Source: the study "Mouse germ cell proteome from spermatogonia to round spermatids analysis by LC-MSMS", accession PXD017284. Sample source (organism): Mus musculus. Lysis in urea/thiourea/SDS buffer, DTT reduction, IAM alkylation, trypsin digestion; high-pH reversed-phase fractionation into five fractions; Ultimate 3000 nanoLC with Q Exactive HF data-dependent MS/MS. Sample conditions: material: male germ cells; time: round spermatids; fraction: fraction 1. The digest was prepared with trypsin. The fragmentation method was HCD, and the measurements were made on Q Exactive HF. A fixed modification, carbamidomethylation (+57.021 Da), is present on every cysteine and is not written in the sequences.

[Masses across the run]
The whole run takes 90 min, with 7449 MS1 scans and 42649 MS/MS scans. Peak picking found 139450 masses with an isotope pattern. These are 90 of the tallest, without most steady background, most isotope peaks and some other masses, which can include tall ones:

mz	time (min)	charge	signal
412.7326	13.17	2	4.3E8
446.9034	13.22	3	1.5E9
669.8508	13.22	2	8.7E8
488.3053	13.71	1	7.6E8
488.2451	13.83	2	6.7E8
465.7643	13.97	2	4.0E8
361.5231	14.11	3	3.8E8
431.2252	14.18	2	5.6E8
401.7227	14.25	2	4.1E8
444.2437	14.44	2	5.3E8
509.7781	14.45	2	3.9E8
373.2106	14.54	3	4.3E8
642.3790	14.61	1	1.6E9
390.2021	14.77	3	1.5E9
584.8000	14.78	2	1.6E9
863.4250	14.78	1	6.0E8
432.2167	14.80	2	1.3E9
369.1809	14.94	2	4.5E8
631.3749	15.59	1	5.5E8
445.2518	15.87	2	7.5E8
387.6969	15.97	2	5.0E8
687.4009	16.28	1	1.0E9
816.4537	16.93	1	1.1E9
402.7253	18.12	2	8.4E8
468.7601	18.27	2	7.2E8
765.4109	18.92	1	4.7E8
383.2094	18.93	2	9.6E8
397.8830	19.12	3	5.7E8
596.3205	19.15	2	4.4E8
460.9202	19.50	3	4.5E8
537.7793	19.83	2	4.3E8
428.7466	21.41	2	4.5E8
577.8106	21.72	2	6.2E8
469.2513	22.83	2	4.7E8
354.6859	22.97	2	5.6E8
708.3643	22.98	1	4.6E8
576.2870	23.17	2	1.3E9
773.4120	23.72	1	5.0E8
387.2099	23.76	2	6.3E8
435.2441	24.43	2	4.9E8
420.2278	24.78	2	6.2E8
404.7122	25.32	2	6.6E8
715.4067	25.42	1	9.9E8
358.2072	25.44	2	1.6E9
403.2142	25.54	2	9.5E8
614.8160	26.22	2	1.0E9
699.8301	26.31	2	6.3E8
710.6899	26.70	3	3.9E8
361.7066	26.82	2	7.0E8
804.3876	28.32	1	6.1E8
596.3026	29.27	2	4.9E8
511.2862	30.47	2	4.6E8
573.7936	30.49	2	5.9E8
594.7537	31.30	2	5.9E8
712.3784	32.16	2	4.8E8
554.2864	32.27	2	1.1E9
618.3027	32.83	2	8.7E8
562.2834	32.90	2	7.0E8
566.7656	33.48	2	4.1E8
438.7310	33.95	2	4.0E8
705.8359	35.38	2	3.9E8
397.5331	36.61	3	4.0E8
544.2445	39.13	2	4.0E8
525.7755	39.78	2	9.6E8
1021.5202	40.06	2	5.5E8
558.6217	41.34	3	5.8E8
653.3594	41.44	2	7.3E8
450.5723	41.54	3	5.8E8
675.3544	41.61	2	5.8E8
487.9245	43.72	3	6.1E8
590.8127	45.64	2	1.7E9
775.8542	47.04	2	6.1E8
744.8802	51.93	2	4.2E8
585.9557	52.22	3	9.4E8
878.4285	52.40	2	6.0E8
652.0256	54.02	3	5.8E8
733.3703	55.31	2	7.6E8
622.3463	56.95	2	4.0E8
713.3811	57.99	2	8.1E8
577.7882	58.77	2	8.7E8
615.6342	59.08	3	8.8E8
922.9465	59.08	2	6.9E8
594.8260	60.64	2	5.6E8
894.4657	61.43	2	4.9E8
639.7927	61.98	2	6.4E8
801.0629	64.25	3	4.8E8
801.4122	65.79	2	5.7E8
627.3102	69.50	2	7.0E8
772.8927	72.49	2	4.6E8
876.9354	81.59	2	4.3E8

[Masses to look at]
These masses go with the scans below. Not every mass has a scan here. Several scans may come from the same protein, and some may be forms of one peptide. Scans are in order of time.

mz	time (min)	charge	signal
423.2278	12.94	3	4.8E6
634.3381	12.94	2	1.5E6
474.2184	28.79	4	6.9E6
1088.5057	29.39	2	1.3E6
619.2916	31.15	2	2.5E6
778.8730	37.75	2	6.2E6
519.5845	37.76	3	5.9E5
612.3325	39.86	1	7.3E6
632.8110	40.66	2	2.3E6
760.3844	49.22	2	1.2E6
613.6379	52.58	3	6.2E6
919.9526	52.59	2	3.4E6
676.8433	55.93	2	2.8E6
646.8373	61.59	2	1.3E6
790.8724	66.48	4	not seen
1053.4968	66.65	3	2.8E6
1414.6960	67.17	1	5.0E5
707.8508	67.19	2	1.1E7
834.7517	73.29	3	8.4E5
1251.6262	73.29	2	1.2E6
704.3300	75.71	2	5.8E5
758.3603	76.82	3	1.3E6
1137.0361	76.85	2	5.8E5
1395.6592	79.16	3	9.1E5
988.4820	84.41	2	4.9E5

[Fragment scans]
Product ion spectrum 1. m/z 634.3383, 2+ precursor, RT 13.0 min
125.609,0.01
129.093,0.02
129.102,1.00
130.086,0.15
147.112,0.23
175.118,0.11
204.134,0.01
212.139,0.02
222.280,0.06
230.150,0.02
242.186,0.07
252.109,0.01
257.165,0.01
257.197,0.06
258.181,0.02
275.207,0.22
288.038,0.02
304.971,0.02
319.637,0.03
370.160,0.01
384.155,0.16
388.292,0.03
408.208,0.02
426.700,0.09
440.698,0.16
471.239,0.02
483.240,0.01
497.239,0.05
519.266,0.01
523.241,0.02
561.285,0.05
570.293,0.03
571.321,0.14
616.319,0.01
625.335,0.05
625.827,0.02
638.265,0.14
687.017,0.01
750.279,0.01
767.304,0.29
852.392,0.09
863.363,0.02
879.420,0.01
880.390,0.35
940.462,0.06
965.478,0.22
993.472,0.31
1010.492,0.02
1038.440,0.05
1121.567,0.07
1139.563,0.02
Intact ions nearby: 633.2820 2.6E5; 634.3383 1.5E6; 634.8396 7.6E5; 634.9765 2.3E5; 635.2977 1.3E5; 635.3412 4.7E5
Assignment: HNRDDEIIKK
Confidence in the match: 0.99
Close rivals: none
Annotation: 147.112 is y(1), 275.207 is y(2), 388.292 is y(3), 252.109 is b(2), 408.208 is b(3), 523.241 is b(4), 638.265 is b(5), 319.637 is b(5)^2, 767.304 is b(6), 384.155 is b(6)^2, 880.390 is b(7), 440.698 is b(7)^2, 993.472 is b(8), 497.239 is b(8)^2, 1121.567 is b(9), 561.285 is b(9)^2, 129.102 is y(1)-H2O, 130.086 is y(1)-NH3, 257.197 is y(2)-H2O, 258.181 is y(2)-NH3, 750.279 is b(6)-NH3, 863.363 is b(7)-NH3, 852.392 is a(7), 965.478 is a(8), 625.335 is precursor-H2O^2, 625.827 is precursor-NH3^2, 242.186 is IK internal

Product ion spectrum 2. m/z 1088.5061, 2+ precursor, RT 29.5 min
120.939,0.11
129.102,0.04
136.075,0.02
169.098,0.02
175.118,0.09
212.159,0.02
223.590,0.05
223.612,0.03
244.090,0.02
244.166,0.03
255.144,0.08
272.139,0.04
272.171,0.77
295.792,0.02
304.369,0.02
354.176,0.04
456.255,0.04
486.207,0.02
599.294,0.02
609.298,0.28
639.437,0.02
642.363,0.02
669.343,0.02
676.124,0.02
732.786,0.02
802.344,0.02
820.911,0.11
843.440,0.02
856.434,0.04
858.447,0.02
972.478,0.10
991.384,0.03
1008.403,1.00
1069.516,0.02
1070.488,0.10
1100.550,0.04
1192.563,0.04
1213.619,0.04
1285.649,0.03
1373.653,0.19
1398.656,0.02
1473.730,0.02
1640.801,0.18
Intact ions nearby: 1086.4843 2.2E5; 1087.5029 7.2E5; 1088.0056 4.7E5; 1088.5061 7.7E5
Assignment: unassigned

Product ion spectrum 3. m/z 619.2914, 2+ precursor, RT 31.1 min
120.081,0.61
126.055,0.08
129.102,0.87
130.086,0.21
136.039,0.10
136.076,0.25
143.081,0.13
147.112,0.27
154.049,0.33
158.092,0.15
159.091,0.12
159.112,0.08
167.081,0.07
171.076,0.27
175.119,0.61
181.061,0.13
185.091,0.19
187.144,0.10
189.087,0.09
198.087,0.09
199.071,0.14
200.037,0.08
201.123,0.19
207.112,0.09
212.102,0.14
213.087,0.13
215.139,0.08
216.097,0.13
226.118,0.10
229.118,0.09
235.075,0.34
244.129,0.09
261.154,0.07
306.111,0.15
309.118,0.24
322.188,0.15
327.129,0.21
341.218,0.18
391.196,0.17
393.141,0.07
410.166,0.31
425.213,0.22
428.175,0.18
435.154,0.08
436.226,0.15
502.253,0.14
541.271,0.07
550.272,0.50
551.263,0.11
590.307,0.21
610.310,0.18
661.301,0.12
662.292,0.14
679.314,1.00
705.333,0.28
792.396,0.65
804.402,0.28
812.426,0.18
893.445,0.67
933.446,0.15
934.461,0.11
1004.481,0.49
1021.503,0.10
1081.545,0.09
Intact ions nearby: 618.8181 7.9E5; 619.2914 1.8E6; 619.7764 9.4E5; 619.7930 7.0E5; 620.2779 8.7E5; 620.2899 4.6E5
Assignment: ESQTLENNFR
Confidence in the match: 0.99
Close rivals: none
Annotation: 175.119 is y(1), 322.188 is y(2), 436.226 is y(3), 550.272 is y(4), 679.314 is y(5), 792.396 is y(6), 893.445 is y(7), 1021.503 is y(8), 158.092 is y(1)-NH3, 661.301 is y(5)-H2O, 662.292 is y(5)-NH3, 1004.481 is y(8)-NH3, 502.253 is y(8)-H2O^2, 199.071 is b(2)-H2O, 327.129 is b(3)-H2O, 428.175 is b(4)-H2O, 189.087 is a(2), 187.144 is TL-CO internal, 198.087 is SQ-H2O internal, 215.139 is TL internal, 216.097 is SQ internal, 120.081 is immonium F

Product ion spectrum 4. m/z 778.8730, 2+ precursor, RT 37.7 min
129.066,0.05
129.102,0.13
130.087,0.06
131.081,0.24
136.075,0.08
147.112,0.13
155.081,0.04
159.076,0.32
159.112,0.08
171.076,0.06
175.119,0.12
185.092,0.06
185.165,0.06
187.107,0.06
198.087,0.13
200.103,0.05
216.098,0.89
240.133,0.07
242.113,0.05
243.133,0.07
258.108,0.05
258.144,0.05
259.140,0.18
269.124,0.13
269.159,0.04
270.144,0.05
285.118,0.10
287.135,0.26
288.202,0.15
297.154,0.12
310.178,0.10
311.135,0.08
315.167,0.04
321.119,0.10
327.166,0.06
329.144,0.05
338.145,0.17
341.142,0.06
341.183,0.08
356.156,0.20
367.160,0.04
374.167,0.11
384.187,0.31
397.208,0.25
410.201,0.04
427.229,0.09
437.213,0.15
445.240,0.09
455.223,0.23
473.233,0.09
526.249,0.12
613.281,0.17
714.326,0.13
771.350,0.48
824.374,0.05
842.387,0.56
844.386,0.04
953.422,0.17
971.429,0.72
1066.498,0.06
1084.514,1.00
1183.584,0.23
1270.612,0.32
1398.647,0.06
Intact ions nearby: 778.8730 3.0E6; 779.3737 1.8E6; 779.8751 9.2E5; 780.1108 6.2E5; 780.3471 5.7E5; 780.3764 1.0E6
Assignment: SAGASVIEAGTSESYK
Confidence in the match: 0.99
Close rivals: none
Annotation: 147.112 is y(1), 310.178 is y(2), 397.208 is y(3), 526.249 is y(4), 613.281 is y(5), 714.326 is y(6), 771.350 is y(7), 842.387 is y(8), 971.429 is y(9), 1084.514 is y(10), 1183.584 is y(11), 1270.612 is y(12), 159.076 is b(2), 216.098 is b(3), 287.135 is b(4), 374.167 is b(5), 473.233 is b(6), 129.102 is y(1)-H2O, 130.087 is y(1)-NH3, 824.374 is y(8)-H2O, 953.422 is y(9)-H2O, 1066.498 is y(10)-H2O, 198.087 is b(3)-H2O, 269.124 is b(4)-H2O, 356.156 is b(5)-H2O, 455.223 is b(6)-H2O, 131.081 is a(2), 259.140 is a(4), 445.240 is a(6), 129.066 is AG internal, 159.112 is SV-CO internal, 187.107 is SV internal, 200.103 is AGA internal, 240.133 is ASV-H2O internal, 243.133 is IE internal, 258.108 is EAG internal, 258.144 is ASV internal, 315.167 is GASV internal, 136.075 is immonium Y

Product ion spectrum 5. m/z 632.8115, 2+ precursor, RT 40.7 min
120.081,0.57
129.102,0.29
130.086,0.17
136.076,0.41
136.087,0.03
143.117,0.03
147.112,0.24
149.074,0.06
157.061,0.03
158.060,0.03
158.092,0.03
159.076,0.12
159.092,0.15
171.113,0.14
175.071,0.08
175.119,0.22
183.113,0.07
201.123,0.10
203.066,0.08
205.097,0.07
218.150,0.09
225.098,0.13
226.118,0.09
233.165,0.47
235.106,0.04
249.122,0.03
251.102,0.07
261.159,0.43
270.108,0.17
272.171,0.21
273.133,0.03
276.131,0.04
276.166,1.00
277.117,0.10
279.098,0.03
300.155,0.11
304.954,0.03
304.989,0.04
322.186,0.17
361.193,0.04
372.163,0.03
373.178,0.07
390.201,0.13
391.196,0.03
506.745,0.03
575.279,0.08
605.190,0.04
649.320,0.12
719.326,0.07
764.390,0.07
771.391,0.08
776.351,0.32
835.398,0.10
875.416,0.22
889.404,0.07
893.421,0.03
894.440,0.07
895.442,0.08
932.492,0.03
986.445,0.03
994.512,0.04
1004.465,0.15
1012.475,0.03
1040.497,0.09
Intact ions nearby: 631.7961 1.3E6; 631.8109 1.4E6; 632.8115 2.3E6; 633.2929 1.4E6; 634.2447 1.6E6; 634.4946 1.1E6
Assignment: LFEVGGSPSN[Deamidated]TR
Confidence in the match: 0.99
Close rivals: none
Annotation: 175.119 is y(1), 276.166 is y(2), 391.196 is y(3), 575.279 is y(5), 719.326 is y(7), 776.351 is y(8), 875.416 is y(9), 1004.465 is y(10), 261.159 is b(2), 390.201 is b(3), 158.092 is y(1)-NH3, 373.178 is y(3)-H2O, 986.445 is y(10)-H2O, 233.165 is a(2), 175.071 is SN[Deamidated]-CO internal, 203.066 is SN[Deamidated] internal, 249.122 is FE-CO internal, 277.117 is FE internal, 120.081 is immonium F

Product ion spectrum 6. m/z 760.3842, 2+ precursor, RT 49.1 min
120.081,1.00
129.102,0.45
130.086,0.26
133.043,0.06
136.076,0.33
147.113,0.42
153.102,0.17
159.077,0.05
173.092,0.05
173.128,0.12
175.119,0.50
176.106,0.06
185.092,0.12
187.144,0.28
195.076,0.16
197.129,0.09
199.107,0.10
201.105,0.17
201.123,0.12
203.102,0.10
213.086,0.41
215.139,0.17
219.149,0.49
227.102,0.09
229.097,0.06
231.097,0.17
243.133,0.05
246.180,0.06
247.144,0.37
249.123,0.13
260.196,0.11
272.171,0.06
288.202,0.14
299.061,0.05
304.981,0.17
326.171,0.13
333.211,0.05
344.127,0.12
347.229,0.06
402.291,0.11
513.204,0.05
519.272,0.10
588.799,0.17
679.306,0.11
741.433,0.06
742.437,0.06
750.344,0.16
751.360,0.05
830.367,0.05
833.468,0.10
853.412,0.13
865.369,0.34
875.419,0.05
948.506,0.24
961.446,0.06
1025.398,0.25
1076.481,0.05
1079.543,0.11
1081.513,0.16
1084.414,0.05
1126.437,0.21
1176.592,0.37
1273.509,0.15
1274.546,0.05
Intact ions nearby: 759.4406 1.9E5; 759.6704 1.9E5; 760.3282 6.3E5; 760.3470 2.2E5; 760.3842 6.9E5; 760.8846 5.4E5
Assignment: ETIPMDSASQITVK
Confidence in the match: 0.99
Close rivals: none
Annotation: 147.113 is y(1), 246.180 is y(2), 347.229 is y(3), 833.468 is y(8), 948.506 is y(9), 1079.543 is y(10), 1176.592 is y(11), 588.799 is y(11)^2, 231.097 is b(2), 129.102 is y(1)-H2O, 130.086 is y(1)-NH3, 213.086 is b(2)-H2O, 326.171 is b(3)-H2O, 203.102 is a(2), 344.127 is PMD internal

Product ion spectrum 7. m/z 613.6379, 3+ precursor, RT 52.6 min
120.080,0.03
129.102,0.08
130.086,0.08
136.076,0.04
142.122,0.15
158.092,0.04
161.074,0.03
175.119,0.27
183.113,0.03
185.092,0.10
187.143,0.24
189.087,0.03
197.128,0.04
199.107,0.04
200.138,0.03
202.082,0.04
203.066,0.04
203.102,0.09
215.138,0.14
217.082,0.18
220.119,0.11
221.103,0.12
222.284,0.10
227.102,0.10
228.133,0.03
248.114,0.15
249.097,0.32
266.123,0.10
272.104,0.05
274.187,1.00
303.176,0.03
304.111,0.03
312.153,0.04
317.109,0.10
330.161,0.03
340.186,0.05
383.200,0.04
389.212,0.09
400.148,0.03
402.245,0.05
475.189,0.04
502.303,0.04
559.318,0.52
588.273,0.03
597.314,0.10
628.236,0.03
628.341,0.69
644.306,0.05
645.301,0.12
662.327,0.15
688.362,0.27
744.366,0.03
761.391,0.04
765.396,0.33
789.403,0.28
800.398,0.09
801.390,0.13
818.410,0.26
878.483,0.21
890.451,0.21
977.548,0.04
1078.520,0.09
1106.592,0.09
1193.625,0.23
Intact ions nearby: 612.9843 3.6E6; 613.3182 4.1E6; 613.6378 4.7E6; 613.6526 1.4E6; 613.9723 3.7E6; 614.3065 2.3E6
Assignment: QHPELGVGMTTEGIDVR
Confidence in the match: 0.99
Close rivals: none
Annotation: 175.119 is y(1), 274.187 is y(2), 389.212 is y(3), 502.303 is y(4), 559.318 is y(5), 688.362 is y(6), 789.403 is y(7), 890.451 is y(8), 1078.520 is y(10), 266.123 is b(2), 662.327 is b(6), 761.391 is b(7), 818.410 is b(8), 158.092 is y(1)-NH3, 248.114 is b(2)-H2O, 249.097 is b(2)-NH3, 475.189 is b(4)-NH3, 588.273 is b(5)-NH3, 644.306 is b(6)-H2O, 645.301 is b(6)-NH3, 744.366 is b(7)-NH3, 800.398 is b(8)-H2O, 801.390 is b(8)-NH3, 185.092 is TT-H2O internal, 199.107 is PE-CO internal, 203.102 is TT internal, 227.102 is PE internal, 340.186 is PEL internal

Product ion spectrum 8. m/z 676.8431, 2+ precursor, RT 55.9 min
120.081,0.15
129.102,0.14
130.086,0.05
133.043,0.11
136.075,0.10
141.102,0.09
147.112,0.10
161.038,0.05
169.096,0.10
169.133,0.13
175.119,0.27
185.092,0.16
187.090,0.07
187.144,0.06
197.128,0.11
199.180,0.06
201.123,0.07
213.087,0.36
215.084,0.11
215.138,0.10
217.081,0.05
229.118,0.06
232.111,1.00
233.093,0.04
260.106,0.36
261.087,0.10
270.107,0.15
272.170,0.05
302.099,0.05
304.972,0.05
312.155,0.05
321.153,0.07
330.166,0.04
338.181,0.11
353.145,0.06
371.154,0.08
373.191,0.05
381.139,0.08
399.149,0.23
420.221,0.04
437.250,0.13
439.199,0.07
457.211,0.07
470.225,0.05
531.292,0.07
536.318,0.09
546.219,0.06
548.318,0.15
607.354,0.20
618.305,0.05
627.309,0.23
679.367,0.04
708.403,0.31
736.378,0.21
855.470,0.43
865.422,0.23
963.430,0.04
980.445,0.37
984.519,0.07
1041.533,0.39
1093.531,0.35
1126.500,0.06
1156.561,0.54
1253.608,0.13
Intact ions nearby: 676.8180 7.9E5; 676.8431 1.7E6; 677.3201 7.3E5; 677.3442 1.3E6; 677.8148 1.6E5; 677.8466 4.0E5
Assignment: VPDGEFTAVVYR
Confidence in the match: 0.99
Close rivals: none
Annotation: 175.119 is y(1), 338.181 is y(2), 437.250 is y(3), 536.318 is y(4), 607.354 is y(5), 708.403 is y(6), 855.470 is y(7), 984.519 is y(8), 1041.533 is y(9), 1156.561 is y(10), 1253.608 is y(11), 627.309 is y(11)^2, 197.128 is b(2), 312.155 is b(3), 321.153 is y(2)-NH3, 420.221 is y(3)-NH3, 618.305 is y(11)-H2O^2, 169.133 is a(2), 270.107 is PDG internal, 302.099 is DGE internal, 399.149 is PDGE internal, 546.219 is PDGEF internal, 120.081 is immonium F, 136.075 is immonium Y

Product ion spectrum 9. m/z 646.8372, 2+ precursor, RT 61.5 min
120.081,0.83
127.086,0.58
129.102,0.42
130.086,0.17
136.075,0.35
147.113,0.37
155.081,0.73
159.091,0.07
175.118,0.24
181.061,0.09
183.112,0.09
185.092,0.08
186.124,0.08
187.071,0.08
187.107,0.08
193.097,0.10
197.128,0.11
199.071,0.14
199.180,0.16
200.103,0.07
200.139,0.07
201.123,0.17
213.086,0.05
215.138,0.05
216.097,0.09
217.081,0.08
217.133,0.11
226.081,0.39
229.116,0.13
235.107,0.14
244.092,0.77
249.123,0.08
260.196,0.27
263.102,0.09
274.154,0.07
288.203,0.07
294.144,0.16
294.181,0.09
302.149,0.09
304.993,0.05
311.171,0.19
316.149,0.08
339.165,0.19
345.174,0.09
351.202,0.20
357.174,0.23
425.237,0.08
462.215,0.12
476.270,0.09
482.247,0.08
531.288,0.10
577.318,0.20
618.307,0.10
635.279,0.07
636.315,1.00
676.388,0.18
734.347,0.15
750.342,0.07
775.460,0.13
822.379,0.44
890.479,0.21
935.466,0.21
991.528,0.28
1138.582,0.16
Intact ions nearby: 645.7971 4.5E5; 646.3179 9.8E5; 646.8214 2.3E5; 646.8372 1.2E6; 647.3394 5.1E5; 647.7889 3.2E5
Assignment: GPFTDVVTTN[Deamidated]LK
Confidence in the match: 0.98
Close rivals: none
Annotation: 147.113 is y(1), 260.196 is y(2), 476.270 is y(4), 577.318 is y(5), 676.388 is y(6), 775.460 is y(7), 890.479 is y(8), 991.528 is y(9), 155.081 is b(2), 302.149 is b(3), 129.102 is y(1)-H2O, 130.086 is y(1)-NH3, 127.086 is a(2), 274.154 is a(3), 316.149 is TDV internal, 120.081 is immonium F

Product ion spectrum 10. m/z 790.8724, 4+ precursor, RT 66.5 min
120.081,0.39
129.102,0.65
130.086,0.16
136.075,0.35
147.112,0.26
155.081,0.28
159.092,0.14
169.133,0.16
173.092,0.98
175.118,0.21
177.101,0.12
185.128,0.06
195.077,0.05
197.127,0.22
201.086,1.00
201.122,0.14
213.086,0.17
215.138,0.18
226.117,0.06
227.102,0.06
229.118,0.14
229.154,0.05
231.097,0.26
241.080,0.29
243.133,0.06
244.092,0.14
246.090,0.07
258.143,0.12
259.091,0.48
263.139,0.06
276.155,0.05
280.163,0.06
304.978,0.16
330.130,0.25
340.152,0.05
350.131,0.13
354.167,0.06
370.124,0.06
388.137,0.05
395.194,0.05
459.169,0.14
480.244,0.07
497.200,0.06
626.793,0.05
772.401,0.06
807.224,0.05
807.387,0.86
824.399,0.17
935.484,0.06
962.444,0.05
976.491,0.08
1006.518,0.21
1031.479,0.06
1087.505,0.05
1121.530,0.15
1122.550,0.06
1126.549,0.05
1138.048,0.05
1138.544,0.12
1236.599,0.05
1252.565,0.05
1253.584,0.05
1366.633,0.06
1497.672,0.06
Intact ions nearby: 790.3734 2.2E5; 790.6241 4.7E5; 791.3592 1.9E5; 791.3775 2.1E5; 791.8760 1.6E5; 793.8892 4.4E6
Assignment: AEEELDPVTLHN[Deamidated]QALMNMDAKPTEGFEK picked at isotope +2
Confidence in the match: 0.40
Close rivals: AEEELDPVTLHNQALMNMDAKPTEGFEK picked at isotope +3 (confidence 0.40); AEEELDPVTLHNQ[Deamidated]ALMNMDAKPTEGFEK picked at isotope +2 (confidence 0.10)
The 1 Da shift has two readings: isotope or deamidation.
Annotation (best match): 147.112 is y(1), 276.155 is y(2), 480.244 is y(4), 807.387 is y(7), 935.484 is y(8), 1006.518 is y(9), 1121.530 is y(10), 1252.565 is y(11), 626.793 is y(11)^2, 1366.633 is y(12), 1497.672 is y(13), 1031.479 is y(18)^2, 1138.544 is y(20)^2, 1236.599 is y(22)^2, 201.086 is b(2), 330.130 is b(3), 459.169 is b(4), 129.102 is y(1)-H2O, 130.086 is y(1)-NH3, 258.143 is y(2)-H2O, 395.194 is y(7)-H2O^2, 173.092 is a(2), 169.133 is PV-CO internal, 185.128 is AL internal, 197.127 is PV internal, 201.122 is VT internal, 213.086 is DP internal, 215.138 is TL internal, 229.118 is LD internal, 231.097 is TE internal, 241.080 is EE-H2O internal, 243.133 is EL internal, 244.092 is N[Deamidated]Q internal, 246.090 is MN internal, 259.091 is EE internal, 370.124 is EEE-H2O internal, 388.137 is EEE internal, 120.081 is immonium F

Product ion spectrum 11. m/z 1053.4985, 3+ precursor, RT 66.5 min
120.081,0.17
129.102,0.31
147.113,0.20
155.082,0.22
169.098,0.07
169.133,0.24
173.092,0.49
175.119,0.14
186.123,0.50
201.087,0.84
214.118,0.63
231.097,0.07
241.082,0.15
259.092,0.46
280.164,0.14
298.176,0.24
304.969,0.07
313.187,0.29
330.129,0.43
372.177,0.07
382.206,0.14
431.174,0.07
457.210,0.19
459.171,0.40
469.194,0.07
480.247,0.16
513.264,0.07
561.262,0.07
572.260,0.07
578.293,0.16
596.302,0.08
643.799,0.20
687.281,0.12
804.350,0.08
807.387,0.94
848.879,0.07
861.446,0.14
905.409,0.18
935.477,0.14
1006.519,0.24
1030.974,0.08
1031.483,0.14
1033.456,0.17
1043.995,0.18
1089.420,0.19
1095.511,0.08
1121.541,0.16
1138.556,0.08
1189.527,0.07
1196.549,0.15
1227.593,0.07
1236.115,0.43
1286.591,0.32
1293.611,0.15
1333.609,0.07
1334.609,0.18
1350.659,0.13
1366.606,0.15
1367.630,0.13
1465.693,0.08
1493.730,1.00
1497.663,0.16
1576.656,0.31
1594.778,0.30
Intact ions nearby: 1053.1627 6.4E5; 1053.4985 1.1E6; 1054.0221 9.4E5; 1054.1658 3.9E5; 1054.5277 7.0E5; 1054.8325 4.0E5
Assignment: AEEELDPVTLHNQALMNMDAKPTEGFEK picked at isotope +1
Confidence in the match: 0.99
Close rivals: none
Annotation: 147.113 is y(1), 480.247 is y(4), 807.387 is y(7), 935.477 is y(8), 1006.519 is y(9), 1121.541 is y(10), 1366.606 is y(12), 1497.663 is y(13), 1030.974 is y(18)^2, 1236.115 is y(22)^2, 1293.611 is y(23)^2, 201.087 is b(2), 330.129 is b(3), 459.171 is b(4), 572.260 is b(5), 687.281 is b(6), 129.102 is y(1)-H2O, 1227.593 is y(22)-NH3^2, 173.092 is a(2), 431.174 is a(4), 280.164 is PVT-H2O internal, 298.176 is PVT internal, 313.187 is QAL internal, 372.177 is EEL internal, 120.081 is immonium F, 1031.483 is y(18)^2+i

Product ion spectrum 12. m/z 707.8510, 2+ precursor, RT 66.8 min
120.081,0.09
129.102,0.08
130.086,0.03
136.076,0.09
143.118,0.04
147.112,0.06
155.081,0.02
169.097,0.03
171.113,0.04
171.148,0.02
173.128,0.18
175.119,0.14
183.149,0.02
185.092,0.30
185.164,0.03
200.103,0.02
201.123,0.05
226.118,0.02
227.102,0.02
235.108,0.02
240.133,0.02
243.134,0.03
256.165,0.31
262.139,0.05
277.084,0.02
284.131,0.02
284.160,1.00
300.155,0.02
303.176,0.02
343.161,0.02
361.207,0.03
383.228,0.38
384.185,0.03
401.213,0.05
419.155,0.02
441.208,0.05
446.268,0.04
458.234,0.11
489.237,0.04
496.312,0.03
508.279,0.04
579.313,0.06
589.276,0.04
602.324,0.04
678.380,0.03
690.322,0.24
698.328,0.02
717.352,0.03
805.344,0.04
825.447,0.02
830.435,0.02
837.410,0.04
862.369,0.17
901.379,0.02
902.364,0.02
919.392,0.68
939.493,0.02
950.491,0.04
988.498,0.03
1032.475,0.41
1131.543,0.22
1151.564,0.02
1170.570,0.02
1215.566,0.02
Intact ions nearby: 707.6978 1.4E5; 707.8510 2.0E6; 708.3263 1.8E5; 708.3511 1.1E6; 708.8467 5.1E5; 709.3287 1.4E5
Assignment: [Acetyl]-AAVVLGGDTMGPER
Confidence in the match: 0.99
Close rivals: none
Annotation: 175.119 is y(1), 401.213 is y(3), 458.234 is y(4), 589.276 is y(5), 690.322 is y(6), 805.344 is y(7), 862.369 is y(8), 919.392 is y(9), 1032.475 is y(10), 1131.543 is y(11), 185.092 is b(2), 284.160 is b(3), 383.228 is b(4), 496.312 is b(5), 384.185 is y(3)-NH3, 441.208 is y(4)-NH3, 901.379 is y(9)-H2O, 902.364 is y(9)-NH3, 256.165 is a(3), 143.118 is AV-CO internal, 155.081 is GP internal, 171.113 is AV internal, 227.102 is PE internal, 343.161 is LGGD internal

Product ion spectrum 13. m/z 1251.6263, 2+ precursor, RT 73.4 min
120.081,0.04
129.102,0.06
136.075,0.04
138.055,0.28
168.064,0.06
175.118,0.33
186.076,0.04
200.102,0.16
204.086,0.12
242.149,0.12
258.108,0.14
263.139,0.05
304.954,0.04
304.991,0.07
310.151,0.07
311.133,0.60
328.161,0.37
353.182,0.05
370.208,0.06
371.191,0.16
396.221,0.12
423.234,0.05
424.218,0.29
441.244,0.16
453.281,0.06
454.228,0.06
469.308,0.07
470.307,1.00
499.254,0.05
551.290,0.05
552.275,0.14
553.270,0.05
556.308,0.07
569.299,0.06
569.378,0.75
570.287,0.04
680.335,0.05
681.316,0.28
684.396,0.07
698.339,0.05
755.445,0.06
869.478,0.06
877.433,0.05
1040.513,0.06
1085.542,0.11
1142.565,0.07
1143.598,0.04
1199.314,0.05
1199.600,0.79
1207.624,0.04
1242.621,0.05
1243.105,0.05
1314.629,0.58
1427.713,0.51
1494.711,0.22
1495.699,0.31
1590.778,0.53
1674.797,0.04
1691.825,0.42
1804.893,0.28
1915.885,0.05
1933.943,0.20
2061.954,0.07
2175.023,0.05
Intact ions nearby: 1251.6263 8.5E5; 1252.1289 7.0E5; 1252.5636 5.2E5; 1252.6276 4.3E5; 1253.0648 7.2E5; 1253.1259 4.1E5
Assignment: QAQLQELTYLN[Deamidated]GGSENADVPVVR
Confidence in the match: 0.99
Close rivals: none
Annotation: 175.118 is y(1), 470.307 is y(4), 569.378 is y(5), 684.396 is y(6), 755.445 is y(7), 869.478 is y(8), 1085.542 is y(10), 1142.565 is y(11), 1199.600 is y(12), 1314.629 is y(13), 1427.713 is y(14), 1590.778 is y(15), 1691.825 is y(16), 1804.893 is y(17), 1933.943 is y(18), 200.102 is b(2), 328.161 is b(3), 441.244 is b(4), 569.299 is b(5), 698.339 is b(6), 453.281 is y(4)-NH3, 1674.797 is y(16)-NH3, 310.151 is b(3)-H2O, 311.133 is b(3)-NH3, 423.234 is b(4)-H2O, 424.218 is b(4)-NH3, 551.290 is b(5)-H2O, 552.275 is b(5)-NH3, 680.335 is b(6)-H2O, 681.316 is b(6)-NH3, 1915.885 is b(18)-H2O, 1242.621 is precursor-H2O^2, 1243.105 is precursor-NH3^2, 242.149 is QL internal, 258.108 is QE internal, 353.182 is LQE-H2O internal, 370.208 is QLQ internal, 371.191 is LQE internal, 136.075 is immonium Y

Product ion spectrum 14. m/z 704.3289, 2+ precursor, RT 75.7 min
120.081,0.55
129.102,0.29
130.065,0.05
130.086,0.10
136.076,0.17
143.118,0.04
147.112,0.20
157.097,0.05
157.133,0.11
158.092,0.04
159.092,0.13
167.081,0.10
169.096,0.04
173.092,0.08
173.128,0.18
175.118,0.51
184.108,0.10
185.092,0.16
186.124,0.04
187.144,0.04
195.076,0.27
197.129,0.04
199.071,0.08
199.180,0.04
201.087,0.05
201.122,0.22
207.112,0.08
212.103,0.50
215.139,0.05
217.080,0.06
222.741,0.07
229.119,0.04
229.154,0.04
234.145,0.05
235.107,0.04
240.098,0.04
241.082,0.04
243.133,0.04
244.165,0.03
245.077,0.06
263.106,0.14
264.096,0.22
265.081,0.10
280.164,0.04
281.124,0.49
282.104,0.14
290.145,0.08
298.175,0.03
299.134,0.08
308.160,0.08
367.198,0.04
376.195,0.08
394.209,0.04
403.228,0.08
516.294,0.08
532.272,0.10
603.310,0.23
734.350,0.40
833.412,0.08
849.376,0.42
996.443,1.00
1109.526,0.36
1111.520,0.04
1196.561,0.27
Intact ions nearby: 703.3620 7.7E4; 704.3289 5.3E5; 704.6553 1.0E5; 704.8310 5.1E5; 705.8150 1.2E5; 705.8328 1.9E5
Assignment: NPSIFDMAELDR
Confidence in the match: 0.99
Close rivals: none
Annotation: 175.118 is y(1), 290.145 is y(2), 403.228 is y(3), 532.272 is y(4), 603.310 is y(5), 734.350 is y(6), 849.376 is y(7), 996.443 is y(8), 1109.526 is y(9), 1196.561 is y(10), 212.103 is b(2), 299.134 is b(3), 158.092 is y(1)-NH3, 195.076 is b(2)-NH3, 281.124 is b(3)-H2O, 394.209 is b(4)-H2O, 184.108 is a(2), 157.097 is PS-CO internal, 167.081 is PS-H2O internal, 173.092 is AE-CO internal, 173.128 is SI-CO internal, 185.092 is PS internal, 201.087 is AE internal, 201.122 is SI internal, 215.139 is EL-CO internal, 229.119 is LD internal, 243.133 is EL internal, 280.164 is PSI-H2O internal, 298.175 is PSI internal, 120.081 is immonium F

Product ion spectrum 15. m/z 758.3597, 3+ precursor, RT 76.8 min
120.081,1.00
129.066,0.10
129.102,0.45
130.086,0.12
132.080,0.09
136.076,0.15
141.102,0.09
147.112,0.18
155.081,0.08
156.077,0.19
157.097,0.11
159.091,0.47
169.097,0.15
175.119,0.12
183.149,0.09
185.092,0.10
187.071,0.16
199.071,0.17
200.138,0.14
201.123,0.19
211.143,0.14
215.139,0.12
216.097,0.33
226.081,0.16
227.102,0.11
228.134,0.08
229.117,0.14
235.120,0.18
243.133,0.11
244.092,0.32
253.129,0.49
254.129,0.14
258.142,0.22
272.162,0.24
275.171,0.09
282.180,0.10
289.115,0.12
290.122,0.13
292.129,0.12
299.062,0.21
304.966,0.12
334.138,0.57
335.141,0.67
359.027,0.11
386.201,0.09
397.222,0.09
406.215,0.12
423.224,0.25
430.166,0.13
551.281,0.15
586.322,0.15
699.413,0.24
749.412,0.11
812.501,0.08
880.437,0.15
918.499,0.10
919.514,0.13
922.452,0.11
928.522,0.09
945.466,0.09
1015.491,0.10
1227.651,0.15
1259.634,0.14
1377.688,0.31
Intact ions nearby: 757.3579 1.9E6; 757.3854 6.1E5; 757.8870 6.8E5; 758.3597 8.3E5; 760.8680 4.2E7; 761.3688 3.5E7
Assignment: NEWLESHPEASISEIFEQK
Confidence in the match: 0.90
Close rivals: none
Annotation: 147.112 is y(1), 275.171 is y(2), 551.281 is y(4), 880.437 is y(7), 1377.688 is y(12), 922.452 is y(16)^2, 1015.491 is y(17)^2, 244.092 is b(2), 430.166 is b(3), 129.102 is y(1)-H2O, 130.086 is y(1)-NH3, 258.142 is y(2)-NH3, 386.201 is y(3)-H2O, 226.081 is b(2)-H2O, 216.097 is a(2), 272.162 is ASI internal, 120.081 is immonium F, 159.091 is immonium W

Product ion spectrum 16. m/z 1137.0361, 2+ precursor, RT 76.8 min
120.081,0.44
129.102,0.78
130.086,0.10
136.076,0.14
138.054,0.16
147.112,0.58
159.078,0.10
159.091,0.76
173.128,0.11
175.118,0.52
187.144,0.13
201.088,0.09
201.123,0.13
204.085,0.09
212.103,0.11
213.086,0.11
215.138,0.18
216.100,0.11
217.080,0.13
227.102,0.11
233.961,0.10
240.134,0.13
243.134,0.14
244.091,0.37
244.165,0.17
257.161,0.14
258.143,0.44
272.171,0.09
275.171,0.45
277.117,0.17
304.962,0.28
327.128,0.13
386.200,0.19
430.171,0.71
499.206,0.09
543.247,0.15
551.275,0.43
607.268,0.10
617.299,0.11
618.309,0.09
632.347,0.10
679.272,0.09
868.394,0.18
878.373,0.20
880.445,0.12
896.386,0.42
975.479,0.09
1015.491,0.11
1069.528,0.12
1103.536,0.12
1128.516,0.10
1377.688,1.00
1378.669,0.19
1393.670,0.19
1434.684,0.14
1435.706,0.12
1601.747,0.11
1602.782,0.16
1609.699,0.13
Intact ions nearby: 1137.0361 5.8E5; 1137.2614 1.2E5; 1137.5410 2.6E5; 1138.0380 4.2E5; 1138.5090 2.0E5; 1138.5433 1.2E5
The same neutral mass as scan 15, at another charge and at about the same time. Recurring here: that scan's b(2), b(3), y(1), y(2), y(4), y(7), y(12) and y(17)^2.
Assignment: NEWLESHPEASISEIFEQK
Confidence in the match: 0.99
Close rivals: none
Annotation: 147.112 is y(1), 275.171 is y(2), 551.275 is y(4), 880.445 is y(7), 1377.688 is y(12), 1601.747 is y(14), 1015.491 is y(17)^2, 244.091 is b(2), 430.171 is b(3), 543.247 is b(4), 896.386 is b(7), 1609.699 is b(14), 129.102 is y(1)-H2O, 130.086 is y(1)-NH3, 257.161 is y(2)-H2O, 258.143 is y(2)-NH3, 386.200 is y(3)-H2O, 878.373 is b(7)-H2O, 216.100 is a(2), 868.394 is a(7), 1128.516 is precursor-NH3^2, 173.128 is SI-CO internal, 201.088 is EA internal, 201.123 is SI internal, 215.138 is LE-CO internal, 217.080 is ES internal, 227.102 is PE internal, 243.134 is LE internal, 277.117 is FE internal, 120.081 is immonium F, 159.091 is immonium W

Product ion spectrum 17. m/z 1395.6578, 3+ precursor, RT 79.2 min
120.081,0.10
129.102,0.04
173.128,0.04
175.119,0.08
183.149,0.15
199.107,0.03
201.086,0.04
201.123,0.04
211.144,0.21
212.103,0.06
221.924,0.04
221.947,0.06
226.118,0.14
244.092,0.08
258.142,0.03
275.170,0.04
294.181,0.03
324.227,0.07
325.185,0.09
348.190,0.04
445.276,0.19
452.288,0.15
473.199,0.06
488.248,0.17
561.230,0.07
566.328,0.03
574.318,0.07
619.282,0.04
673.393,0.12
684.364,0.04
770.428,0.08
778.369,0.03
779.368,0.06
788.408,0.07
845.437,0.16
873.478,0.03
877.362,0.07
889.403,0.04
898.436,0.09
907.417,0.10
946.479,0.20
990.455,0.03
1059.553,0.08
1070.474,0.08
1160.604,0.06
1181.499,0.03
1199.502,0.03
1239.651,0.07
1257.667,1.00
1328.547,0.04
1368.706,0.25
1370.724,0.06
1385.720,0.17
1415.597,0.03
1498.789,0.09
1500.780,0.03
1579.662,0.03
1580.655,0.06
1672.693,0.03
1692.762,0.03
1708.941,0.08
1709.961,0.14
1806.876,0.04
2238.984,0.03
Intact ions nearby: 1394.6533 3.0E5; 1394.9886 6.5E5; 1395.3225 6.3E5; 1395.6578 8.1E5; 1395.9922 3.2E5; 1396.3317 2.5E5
Assignment: SLFSSQQEYEESQEAEETGAENPLLQPTLTGDVEGLQK picked at isotope +3
Confidence in the match: 0.95
Close rivals: none
Annotation: 275.170 is y(2), 445.276 is y(4), 574.318 is y(5), 673.393 is y(6), 788.408 is y(7), 845.437 is y(8), 946.479 is y(9), 1059.553 is y(10), 1160.604 is y(11), 1257.667 is y(12), 1385.720 is y(13), 1498.789 is y(14), 1708.941 is y(16), 201.123 is b(2), 348.190 is b(3), 778.369 is b(7), 907.417 is b(8), 1070.474 is b(9), 1199.502 is b(10), 1328.547 is b(11), 1415.597 is b(12), 1672.693 is b(14), 129.102 is y(1)-H2O, 258.142 is y(2)-NH3, 1239.651 is y(12)-H2O, 1368.706 is y(13)-NH3, 684.364 is y(13)-H2O^2, 889.403 is b(8)-H2O, 1181.499 is b(10)-H2O, 173.128 is a(2), 183.149 is PL-CO internal, 199.107 is PT internal, 201.086 is EA internal, 211.144 is PL internal, 212.103 is NP internal, 226.118 is QP internal, 244.092 is EN internal, 324.227 is PLL internal, 325.185 is NPL internal, 452.288 is PLLQ internal, 473.199 is SQQE internal, 120.081 is immonium F, 779.368 is b(7)+i

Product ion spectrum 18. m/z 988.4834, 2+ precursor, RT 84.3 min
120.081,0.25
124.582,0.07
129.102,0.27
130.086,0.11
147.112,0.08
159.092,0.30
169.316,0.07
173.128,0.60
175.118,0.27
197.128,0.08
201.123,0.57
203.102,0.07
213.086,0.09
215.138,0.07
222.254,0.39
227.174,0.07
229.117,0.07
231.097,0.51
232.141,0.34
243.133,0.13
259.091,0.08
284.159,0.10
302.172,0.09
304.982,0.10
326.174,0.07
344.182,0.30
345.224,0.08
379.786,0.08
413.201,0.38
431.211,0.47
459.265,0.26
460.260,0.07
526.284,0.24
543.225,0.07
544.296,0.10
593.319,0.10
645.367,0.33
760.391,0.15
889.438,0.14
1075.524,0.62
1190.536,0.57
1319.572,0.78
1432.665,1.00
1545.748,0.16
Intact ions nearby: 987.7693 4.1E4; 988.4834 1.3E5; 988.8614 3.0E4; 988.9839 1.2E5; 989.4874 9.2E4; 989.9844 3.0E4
Assignment: TVTEILEDWEDSVNIGR
Confidence in the match: 0.99
Close rivals: none
Annotation: 175.118 is y(1), 232.141 is y(2), 345.224 is y(3), 459.265 is y(4), 645.367 is y(6), 760.391 is y(7), 889.438 is y(8), 1075.524 is y(9), 1190.536 is y(10), 1319.572 is y(11), 1432.665 is y(12), 1545.748 is y(13), 201.123 is b(2), 302.172 is b(3), 431.211 is b(4), 544.296 is b(5), 284.159 is b(3)-H2O, 413.201 is b(4)-H2O, 526.284 is b(5)-H2O, 173.128 is a(2), 203.102 is TE-CO internal, 213.086 is TE-H2O internal, 215.138 is EI-CO internal, 227.174 is IL internal, 231.097 is TE internal, 243.133 is EI internal, 344.182 is TEI internal, 159.092 is immonium W

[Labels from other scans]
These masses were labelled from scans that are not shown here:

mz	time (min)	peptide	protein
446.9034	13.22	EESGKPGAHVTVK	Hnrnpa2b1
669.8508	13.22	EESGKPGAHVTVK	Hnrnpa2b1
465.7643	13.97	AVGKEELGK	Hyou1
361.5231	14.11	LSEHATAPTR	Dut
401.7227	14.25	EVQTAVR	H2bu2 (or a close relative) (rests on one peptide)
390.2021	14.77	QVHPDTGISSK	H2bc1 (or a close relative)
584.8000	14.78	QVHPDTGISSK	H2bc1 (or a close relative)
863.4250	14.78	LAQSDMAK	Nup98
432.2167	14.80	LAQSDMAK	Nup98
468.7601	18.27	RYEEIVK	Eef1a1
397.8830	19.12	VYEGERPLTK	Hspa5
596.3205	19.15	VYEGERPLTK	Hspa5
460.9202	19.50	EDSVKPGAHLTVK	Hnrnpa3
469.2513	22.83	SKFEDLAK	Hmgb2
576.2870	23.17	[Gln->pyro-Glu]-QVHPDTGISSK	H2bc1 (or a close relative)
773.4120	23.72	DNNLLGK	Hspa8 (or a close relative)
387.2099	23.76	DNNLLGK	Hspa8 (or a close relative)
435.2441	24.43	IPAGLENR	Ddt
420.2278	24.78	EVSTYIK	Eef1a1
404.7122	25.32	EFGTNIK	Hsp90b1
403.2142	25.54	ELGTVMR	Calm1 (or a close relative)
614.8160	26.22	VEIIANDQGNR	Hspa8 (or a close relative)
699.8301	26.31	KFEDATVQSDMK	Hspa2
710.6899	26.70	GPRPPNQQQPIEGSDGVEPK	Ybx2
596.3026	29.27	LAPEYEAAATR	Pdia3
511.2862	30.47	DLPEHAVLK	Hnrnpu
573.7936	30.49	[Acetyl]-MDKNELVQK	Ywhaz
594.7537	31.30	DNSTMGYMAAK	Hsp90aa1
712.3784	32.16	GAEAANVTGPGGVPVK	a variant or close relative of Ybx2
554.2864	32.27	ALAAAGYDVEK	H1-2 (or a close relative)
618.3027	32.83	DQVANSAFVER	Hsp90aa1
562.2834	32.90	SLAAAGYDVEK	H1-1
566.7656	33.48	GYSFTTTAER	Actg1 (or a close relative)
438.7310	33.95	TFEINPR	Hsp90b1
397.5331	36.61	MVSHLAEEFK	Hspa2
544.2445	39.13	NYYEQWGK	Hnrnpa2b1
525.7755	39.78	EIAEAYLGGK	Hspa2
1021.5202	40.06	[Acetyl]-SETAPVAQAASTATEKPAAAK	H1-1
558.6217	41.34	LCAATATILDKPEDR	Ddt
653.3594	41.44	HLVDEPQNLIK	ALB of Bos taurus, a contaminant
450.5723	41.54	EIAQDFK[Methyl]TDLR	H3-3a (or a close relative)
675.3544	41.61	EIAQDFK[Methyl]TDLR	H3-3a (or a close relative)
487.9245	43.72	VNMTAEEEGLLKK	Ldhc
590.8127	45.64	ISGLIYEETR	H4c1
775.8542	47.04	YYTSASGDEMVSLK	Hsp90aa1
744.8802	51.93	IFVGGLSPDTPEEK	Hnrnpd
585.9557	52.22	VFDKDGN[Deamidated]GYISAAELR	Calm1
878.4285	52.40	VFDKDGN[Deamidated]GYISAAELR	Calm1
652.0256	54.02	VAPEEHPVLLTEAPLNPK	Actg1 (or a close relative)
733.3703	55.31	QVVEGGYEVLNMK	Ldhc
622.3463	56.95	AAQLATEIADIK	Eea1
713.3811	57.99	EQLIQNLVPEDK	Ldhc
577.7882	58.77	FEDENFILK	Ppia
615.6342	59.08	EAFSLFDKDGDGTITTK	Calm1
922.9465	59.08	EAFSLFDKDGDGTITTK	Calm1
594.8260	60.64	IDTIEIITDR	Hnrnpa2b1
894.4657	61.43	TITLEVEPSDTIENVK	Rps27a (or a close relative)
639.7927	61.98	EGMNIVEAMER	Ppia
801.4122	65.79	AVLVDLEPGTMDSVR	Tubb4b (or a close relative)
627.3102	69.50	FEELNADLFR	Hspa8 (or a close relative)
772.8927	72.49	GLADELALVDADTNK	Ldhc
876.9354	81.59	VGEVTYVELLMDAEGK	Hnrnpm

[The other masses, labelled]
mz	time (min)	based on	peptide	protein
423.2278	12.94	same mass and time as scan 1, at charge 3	HNRDDEIIKK	Ift70a1
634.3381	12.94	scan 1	HNRDDEIIKK	Ift70a1
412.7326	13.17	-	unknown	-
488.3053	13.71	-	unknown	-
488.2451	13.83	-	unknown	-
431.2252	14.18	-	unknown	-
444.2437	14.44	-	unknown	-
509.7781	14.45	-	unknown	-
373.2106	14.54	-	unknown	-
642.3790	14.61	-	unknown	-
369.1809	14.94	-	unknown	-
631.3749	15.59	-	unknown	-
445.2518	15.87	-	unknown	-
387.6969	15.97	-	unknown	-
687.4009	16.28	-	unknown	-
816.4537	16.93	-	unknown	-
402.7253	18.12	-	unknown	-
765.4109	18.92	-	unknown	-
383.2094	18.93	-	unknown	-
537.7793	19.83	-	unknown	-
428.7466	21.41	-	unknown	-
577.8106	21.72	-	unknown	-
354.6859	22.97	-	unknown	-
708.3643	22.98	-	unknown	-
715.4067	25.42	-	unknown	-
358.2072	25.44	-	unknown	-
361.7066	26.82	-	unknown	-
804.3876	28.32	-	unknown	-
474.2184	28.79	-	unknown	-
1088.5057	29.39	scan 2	unknown	-
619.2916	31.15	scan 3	ESQTLENNFR	Sun3
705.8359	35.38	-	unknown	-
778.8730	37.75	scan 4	SAGASVIEAGTSESYK	Sun3
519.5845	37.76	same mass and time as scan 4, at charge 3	SAGASVIEAGTSESYK	Sun3
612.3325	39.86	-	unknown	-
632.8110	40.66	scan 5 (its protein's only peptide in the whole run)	LFEVGGSPSN[Deamidated]TR	Ppp3cc (rests on one peptide)
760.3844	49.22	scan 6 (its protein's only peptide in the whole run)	ETIPMDSASQITVK	Usp16 (rests on one peptide)
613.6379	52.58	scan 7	QHPELGVGMTTEGIDVR	Ift70a1 (or a close relative)
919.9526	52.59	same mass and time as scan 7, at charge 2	QHPELGVGMTTEGIDVR	Ift70a1 (or a close relative)
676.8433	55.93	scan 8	VPDGEFTAVVYR	Ift70a1
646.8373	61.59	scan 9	GPFTDVVTTN[Deamidated]LK	Vapa (or a close relative)
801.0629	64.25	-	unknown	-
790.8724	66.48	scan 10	AEEELDPVTLHN[Deamidated]QALMNMDAKPTEGFEK picked at isotope +2 (uncertain)	Ift70a1 (or a close relative)
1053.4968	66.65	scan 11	AEEELDPVTLHNQALMNMDAKPTEGFEK picked at isotope +1	Ift70a1 (or a close relative)
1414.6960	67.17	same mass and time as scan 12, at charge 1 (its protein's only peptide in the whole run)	[Acetyl]-AAVVLGGDTMGPER	Mea1 (rests on one peptide)
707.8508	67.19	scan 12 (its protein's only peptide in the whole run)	[Acetyl]-AAVVLGGDTMGPER	Mea1 (rests on one peptide)
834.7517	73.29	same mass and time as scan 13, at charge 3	QAQLQELTYLN[Deamidated]GGSENADVPVVR	Khdrbs3
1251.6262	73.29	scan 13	QAQLQELTYLN[Deamidated]GGSENADVPVVR	Khdrbs3
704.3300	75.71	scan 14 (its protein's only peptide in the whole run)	NPSIFDMAELDR	Cfap54 (rests on one peptide)
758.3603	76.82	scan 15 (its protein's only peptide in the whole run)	NEWLESHPEASISEIFEQK	Ankrd45 (rests on one peptide)
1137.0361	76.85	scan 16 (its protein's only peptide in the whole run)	NEWLESHPEASISEIFEQK	Ankrd45 (rests on one peptide)
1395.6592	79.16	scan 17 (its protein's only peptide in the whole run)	SLFSSQQEYEESQEAEETGAENPLLQPTLTGDVEGLQK picked at isotope +3	Ankrd45 (rests on one peptide)
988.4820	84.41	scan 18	TVTEILEDWEDSVNIGR	Nudt4

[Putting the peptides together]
- Scans 1, 7, 8, 10 and 11: 4 peptides of Intraflagellar transport protein 70A1 (Ift70a1, Q99J38). These scans cover residues 9-20, 220-236, 280-307 and 401-410 of its 664 residues. 2 of the peptides could also come from a close relative.
- Scans 3 and 4: 2 peptides of SUN domain-containing protein 3 (Sun3, Q5SS91). These scans cover residues 72-81 and 154-169 of its 320 residues.
- Scans 15, 16 and 17: 2 peptides of Ankyrin repeat domain-containing protein 45 (Ankrd45, Q810N6). These scans cover residues 15-52 and 207-225 of its 248 residues.